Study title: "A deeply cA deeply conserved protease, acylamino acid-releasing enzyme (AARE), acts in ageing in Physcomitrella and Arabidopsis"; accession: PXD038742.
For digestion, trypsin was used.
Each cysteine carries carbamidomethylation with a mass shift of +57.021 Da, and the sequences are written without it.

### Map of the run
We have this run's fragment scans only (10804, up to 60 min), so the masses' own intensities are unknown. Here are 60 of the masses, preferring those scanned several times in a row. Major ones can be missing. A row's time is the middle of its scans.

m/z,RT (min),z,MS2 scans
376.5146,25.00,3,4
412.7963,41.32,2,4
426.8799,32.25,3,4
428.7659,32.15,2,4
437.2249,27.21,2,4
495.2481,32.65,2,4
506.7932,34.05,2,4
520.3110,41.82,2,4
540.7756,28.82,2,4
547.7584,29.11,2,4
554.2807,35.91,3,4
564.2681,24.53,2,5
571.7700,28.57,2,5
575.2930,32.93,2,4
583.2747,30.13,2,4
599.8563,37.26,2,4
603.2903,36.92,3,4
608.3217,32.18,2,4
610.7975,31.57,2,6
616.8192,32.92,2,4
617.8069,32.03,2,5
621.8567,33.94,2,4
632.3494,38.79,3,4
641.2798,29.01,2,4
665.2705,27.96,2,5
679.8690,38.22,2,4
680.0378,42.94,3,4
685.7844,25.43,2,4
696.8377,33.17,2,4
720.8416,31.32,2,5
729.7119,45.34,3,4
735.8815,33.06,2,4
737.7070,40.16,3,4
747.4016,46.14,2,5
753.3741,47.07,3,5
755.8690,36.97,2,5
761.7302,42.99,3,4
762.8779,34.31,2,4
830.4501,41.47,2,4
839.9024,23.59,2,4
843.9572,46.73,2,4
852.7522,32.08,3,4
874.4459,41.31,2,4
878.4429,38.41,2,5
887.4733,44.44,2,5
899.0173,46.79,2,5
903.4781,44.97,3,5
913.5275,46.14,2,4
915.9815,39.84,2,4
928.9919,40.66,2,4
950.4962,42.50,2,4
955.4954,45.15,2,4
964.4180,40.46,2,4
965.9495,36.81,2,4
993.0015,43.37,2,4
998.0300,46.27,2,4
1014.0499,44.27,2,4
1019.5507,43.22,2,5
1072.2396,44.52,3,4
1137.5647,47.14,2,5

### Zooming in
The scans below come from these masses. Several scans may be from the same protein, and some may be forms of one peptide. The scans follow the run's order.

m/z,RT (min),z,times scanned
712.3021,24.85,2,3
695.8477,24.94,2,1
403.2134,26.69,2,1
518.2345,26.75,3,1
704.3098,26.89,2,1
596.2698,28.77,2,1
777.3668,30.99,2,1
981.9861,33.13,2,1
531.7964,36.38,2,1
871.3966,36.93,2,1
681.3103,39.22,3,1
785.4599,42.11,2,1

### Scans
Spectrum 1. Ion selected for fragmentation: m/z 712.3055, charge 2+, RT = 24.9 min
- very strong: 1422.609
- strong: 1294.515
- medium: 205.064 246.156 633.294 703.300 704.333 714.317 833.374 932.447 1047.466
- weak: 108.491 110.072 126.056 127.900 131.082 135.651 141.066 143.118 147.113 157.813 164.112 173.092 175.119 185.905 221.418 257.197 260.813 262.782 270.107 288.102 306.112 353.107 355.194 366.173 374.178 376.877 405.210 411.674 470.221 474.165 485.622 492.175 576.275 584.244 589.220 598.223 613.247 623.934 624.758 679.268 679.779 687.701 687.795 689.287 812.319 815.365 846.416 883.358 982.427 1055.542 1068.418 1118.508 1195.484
Plausible peptides:
1. M(ox)GTADVEAGSQDAR (probable)
Fragment ions: b2-64 = 141.066, y1 = 175.119, b2 = 205.064, y2 = 246.156, b3-18 = 288.102, b3 = 306.112, b5-18 = 474.165, b5 = 492.175, y5 = 576.275, y6 = 633.294, parent-18(2+) = 703.300, y7 = 704.333, y8-18 = 815.365, y8 = 833.374, y9 = 932.447, y10 = 1047.466, y11 = 1118.508

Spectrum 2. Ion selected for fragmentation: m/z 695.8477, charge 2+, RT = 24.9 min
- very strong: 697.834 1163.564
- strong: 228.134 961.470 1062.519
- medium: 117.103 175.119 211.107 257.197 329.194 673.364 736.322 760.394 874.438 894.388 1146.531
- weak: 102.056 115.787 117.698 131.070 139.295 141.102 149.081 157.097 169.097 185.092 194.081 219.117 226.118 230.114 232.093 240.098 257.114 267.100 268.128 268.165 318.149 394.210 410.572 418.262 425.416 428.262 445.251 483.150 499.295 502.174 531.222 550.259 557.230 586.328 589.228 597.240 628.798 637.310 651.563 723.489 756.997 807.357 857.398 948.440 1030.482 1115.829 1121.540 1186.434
Plausible peptides:
1. VQTTSNSSSAVGPR (secure)
Fragment ions: internal VG = 157.097, y1 = 175.119, b2-17 = 211.107, b2 = 228.134, internal QT = 230.114, y3 = 329.194, y4 = 428.262, y5 = 499.295, y6 = 586.328, y13-18(2+) = 637.310, y7 = 673.364, y8 = 760.394, y9 = 874.438, y10 = 961.470, y12-17 = 1146.531, y12 = 1163.564

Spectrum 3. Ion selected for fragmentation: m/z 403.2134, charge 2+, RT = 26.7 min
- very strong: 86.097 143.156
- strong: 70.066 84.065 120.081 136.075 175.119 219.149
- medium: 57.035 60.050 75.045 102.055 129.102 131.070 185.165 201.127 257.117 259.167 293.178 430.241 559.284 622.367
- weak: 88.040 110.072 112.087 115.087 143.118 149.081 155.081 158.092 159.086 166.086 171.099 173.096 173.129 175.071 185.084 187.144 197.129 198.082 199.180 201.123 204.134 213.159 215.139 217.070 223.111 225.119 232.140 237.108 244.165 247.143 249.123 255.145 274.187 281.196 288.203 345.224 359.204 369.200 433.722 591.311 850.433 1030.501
Plausible peptides:
1. VFEASPR (favoured)
Fragment ions: immonium P = 70.066, immonium E = 102.055, immonium R-17 = 112.087, immonium F = 120.081, y1-17 = 158.092, y1 = 175.119, a2 = 219.149, b2 = 247.143, y2-17 = 255.145, y3 = 359.204, y4 = 430.241, y5 = 559.284

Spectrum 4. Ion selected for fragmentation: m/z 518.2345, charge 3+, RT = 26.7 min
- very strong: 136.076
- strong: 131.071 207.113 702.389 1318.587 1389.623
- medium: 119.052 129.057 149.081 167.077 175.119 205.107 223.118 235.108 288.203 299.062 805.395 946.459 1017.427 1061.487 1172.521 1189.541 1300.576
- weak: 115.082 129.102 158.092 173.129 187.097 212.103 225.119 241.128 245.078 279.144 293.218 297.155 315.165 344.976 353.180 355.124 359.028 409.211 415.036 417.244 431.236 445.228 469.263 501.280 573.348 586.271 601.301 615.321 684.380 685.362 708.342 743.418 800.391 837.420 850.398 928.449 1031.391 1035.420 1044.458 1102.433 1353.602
Plausible peptides:
1. YAEQDEDERELR (secure)
Fragment ions: immonium Y = 136.076, y1-17 = 158.092, y1 = 175.119, a2 = 207.113, b2 = 235.108, internal DE = 245.078, y2 = 288.203, y6(2+) = 409.211, y3 = 417.244, y4 = 573.348, y9-18(2+) = 586.271, y5-18 = 684.380, y5-17 = 685.362, y5 = 702.389, y6-17 = 800.391, y7-18 = 928.449, y7 = 946.459, y8-17 = 1044.458, y8 = 1061.487, y9-17 = 1172.521, y9 = 1189.541, y10-18 = 1300.576, y10 = 1318.587, y11 = 1389.623

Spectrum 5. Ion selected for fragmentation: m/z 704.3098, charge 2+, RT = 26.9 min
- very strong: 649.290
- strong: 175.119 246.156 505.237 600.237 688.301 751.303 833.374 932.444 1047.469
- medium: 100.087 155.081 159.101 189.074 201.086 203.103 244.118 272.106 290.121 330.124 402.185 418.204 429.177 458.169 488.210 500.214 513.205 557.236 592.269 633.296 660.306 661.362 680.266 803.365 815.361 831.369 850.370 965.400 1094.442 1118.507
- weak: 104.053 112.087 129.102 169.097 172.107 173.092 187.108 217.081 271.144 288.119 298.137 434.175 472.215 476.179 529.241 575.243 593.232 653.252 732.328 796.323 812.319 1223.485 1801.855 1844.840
Against scan 1, the neutral mass is about 15.99 Da lighter. Shared peaks include that scan's y1, y2, y6, y8, y9, y10 and y11. Moved by the same mass: that scan's b3 to 290.121, b5 to 476.179.
Plausible peptides:
1. MGTADVEAGSQDAR (secure)
Fragment ions: immonium M = 104.053, immonium R-17 = 112.087, y1 = 175.119, y2 = 246.156, b3-18 = 272.106, internal TAD = 288.119, b3 = 290.121, b5-18 = 458.169, y4-17 = 472.215, b5 = 476.179, b6-18 = 557.236, b6 = 575.243, y6 = 633.296, y8-18 = 815.361, y8 = 833.374, y9 = 932.444, y10 = 1047.469, y11 = 1118.507
Probably co-isolated: VSEEDVASCEER (2+, m/z 705.29): b2 = 187.108, y4 = 593.232, y5 = 680.266, y6 = 751.303, y7 = 850.370, y8 = 965.400, y9 = 1094.442, y10 = 1223.485

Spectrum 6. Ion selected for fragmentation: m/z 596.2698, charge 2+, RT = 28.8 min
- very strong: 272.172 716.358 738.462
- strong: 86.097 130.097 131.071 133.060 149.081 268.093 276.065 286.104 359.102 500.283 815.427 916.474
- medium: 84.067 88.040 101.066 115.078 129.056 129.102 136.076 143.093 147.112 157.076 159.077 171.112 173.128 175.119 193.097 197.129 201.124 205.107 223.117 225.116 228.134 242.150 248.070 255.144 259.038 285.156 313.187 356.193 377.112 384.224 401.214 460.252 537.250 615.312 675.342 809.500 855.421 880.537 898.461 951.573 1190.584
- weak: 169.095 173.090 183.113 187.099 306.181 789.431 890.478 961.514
Plausible peptides:
1. DCTVTDVEPR (secure)
Fragment ions: a1 = 88.040, y1 = 175.119, a2 = 248.070, y2-17 = 255.144, y2 = 272.172, b2 = 276.065, b3-18 = 359.102, b3 = 377.112, y3 = 401.214, y4 = 500.283, y5 = 615.312, y6 = 716.358, y7 = 815.427, y8-18 = 898.461, y8 = 916.474

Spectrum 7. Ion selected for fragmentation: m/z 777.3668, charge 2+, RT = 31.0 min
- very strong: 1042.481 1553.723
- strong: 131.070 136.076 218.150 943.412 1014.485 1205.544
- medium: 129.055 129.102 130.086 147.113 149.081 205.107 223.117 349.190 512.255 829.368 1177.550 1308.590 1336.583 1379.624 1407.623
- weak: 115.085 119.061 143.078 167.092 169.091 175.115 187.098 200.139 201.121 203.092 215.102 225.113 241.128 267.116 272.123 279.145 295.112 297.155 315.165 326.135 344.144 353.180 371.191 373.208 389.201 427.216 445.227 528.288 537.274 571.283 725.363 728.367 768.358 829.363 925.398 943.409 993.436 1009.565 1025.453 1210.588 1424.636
Plausible peptides:
1. (ac)-ATEAREENVYMAK (secure)
Fragment ions: y1-18 = 129.102, y1-17 = 130.086, immonium Y = 136.076, y1 = 147.113, y2-18 = 200.139, y2-17 = 201.121, b2 = 215.102, y2 = 218.150, internal YM-28 = 267.116, internal YM = 295.112, b3-18 = 326.135, b3 = 344.144, y3 = 349.190, y4 = 512.255, b5 = 571.283, y6 = 725.363, parent-18(2+) = 768.358, b7 = 829.368, b8-18 = 925.398, b8 = 943.412, a9 = 1014.485, b9-17 = 1025.453, b9 = 1042.481, a10 = 1177.550, b10 = 1205.544, y10 = 1210.588, a11 = 1308.590, b11 = 1336.583, a12 = 1379.624, b12 = 1407.623, parent = 1553.723

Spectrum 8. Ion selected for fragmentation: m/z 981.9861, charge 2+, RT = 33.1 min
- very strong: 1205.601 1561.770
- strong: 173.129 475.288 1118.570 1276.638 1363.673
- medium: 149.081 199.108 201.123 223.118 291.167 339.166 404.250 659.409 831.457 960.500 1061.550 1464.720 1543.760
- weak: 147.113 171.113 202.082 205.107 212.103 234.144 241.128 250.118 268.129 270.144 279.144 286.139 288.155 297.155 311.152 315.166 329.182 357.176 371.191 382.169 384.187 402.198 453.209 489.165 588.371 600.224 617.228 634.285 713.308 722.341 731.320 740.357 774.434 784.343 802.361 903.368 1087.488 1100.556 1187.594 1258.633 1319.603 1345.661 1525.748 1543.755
Plausible peptides:
1. TVSNPTSASGTEGDAIALGSK (secure)
Fragment ions: y1 = 147.113, internal LG = 171.113, a2 = 173.129, internal PT = 199.108, b2 = 201.123, internal SN = 202.082, internal NP = 212.103, y2 = 234.144, internal PTS-18 = 268.129, b3-18 = 270.144, internal PTS = 286.139, b3 = 288.155, y3 = 291.167, internal ALGS = 329.182, internal PTSA = 357.176, internal DAIA = 371.191, b4-18 = 384.187, b4 = 402.198, y4 = 404.250, y5 = 475.288, y6 = 588.371, y7 = 659.409, b8-18 = 740.357, y8 = 774.434, y9 = 831.457, y10 = 960.500, y11 = 1061.550, y12-18 = 1100.556, y12 = 1118.570, y13-18 = 1187.594, y13 = 1205.601, y14-18 = 1258.633, y14 = 1276.638, y15-18 = 1345.661, y15 = 1363.673, y16 = 1464.720, y17-18 = 1543.760, y17 = 1561.770

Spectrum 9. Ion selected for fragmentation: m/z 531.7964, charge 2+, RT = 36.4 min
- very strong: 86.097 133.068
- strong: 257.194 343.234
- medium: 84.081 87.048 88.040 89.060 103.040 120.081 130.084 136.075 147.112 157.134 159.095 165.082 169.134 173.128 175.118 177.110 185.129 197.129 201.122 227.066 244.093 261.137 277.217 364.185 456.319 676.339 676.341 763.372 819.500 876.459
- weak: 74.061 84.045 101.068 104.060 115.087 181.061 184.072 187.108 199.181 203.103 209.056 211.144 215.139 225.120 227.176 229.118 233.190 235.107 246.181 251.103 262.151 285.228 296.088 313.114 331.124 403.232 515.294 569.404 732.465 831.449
Plausible peptides:
1. DQSYILPVK (secure)
Fragment ions: immonium Q-17 = 84.045, immonium K-17 = 84.081, immonium L/I = 86.097, a1 = 88.040, y1-17 = 130.084, immonium Y = 136.075, y1 = 147.112, b2-17 = 227.066, b2 = 244.093, y2 = 246.181, b3-18 = 313.114, b3 = 331.124, y3 = 343.234, internal SYI = 364.185, y4 = 456.319, y5 = 569.404, y6 = 732.465, y7 = 819.500

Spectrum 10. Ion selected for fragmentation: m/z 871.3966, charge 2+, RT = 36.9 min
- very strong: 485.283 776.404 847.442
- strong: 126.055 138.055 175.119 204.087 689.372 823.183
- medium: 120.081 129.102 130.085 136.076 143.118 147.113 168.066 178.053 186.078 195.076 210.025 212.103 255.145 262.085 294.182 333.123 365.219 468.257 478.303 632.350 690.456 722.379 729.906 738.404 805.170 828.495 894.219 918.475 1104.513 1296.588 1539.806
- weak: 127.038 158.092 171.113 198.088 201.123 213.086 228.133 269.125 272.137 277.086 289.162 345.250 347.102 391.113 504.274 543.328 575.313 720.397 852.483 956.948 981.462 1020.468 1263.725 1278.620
Plausible peptides:
1. M(ox)NAIDEACVFAGTAQK (probable)
Fragment ions: immonium F = 120.081, y1-18 = 129.102, y1-17 = 130.085, y1 = 147.113, b2-64 = 198.088, b2 = 262.085, b3-64 = 269.125, b3 = 333.123, y5 = 504.274, y6 = 575.313, y7 = 722.379, y12 = 1296.588

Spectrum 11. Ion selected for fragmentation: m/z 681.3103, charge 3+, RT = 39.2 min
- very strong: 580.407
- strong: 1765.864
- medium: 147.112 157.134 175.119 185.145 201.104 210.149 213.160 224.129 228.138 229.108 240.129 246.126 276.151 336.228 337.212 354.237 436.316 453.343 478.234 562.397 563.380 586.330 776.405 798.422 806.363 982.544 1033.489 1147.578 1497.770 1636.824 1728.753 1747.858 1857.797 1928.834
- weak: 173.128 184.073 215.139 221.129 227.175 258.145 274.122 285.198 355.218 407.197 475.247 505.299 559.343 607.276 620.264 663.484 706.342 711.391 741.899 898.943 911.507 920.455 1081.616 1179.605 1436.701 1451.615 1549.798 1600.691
Plausible peptides:
1. LAEQAERYDEMVEAMEK (secure)
Fragment ions: y1 = 147.112, a2 = 157.134, y2-18 = 258.145, y2 = 276.151, y3 = 407.197, y4 = 478.234, y5 = 607.276, y6 = 706.342, b7 = 798.422, y13 = 1600.691, y14 = 1728.753, y15 = 1857.797, y16 = 1928.834

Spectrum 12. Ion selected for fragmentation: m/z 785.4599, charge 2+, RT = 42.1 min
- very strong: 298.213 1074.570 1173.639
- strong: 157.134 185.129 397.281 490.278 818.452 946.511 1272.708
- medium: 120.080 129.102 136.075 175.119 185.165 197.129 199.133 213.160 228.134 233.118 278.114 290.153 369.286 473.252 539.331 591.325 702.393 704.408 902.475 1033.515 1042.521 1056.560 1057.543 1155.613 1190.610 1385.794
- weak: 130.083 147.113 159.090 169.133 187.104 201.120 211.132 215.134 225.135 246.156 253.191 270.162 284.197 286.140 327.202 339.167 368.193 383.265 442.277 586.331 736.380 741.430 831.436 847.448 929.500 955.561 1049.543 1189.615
Plausible peptides:
1. AILVVQQNLTPFAR (secure)
Fragment ions: immonium F = 120.080, a2 = 157.134, y1 = 175.119, b2 = 185.129, internal LV-28 = 185.165, internal LV = 213.160, internal VQ = 228.134, y2 = 246.156, b3 = 298.213, internal VVQ = 327.202, a4 = 369.286, b4 = 397.281, y4-17 = 473.252, y4 = 490.278, y5 = 591.325, y6 = 704.408, y13-17(2+) = 741.430, y7 = 818.452, y8 = 946.511, y9-18 = 1056.560, y9-17 = 1057.543, y9 = 1074.570, y10 = 1173.639, y11 = 1272.708, y12 = 1385.794

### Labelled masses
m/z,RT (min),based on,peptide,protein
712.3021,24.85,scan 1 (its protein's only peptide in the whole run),M(ox)GTADVEAGSQDAR,Water stress and hypersensitive response domain-containing protein (A0A2K1IRI2) (rests on one peptide)
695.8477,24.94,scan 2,VQTTSNSSSAVGPR,C2 NT-type domain-containing protein (A0A2K1KAJ9)
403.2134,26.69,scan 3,VFEASPR (uncertain),"C2 NT-type domain-containing protein (A0A2K1KAJ9), if the peptide is right"
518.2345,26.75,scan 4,YAEQDEDERELR,CCHC-type domain-containing protein (A0A2K1KHL1)
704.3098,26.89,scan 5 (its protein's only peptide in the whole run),MGTADVEAGSQDAR,Water stress and hypersensitive response domain-containing protein (A0A2K1IRI2) (rests on one peptide)
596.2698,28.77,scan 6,DCTVTDVEPR,CCHC-type domain-containing protein (A0A2K1KHL1)
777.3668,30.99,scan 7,(ac)-ATEAREENVYMAK,14-3-3 domain-containing protein (A9SFJ9)
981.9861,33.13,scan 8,TVSNPTSASGTEGDAIALGSK,CCHC-type domain-containing protein (A0A2K1KHL1)
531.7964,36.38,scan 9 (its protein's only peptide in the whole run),DQSYILPVK,Uncharacterized protein (A0A2K1L8U1) (rests on one peptide)
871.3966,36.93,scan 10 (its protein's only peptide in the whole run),M(ox)NAIDEACVFAGTAQK,X8 domain-containing protein (A0A2K1IY61) (rests on one peptide)
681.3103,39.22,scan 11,LAEQAERYDEMVEAMEK,14-3-3 domain-containing protein (A9SFJ9)
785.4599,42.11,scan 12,AILVVQQNLTPFAR,Uncharacterized protein (A0A2K1KGF3)

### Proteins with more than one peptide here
- Scans 4, 6 and 8: 3 peptides of CCHC-type domain-containing protein (LOC112283642, A0A2K1KHL1, Physcomitrium patens). These scans cover residues 950-961, 998-1018 and 1032-1041 of its 1232 residues.
- Scans 7 and 11: 2 peptides of 14-3-3 domain-containing protein (LOC112276887, A9SFJ9, Physcomitrium patens). These scans cover residues 2-31 of its 257 residues.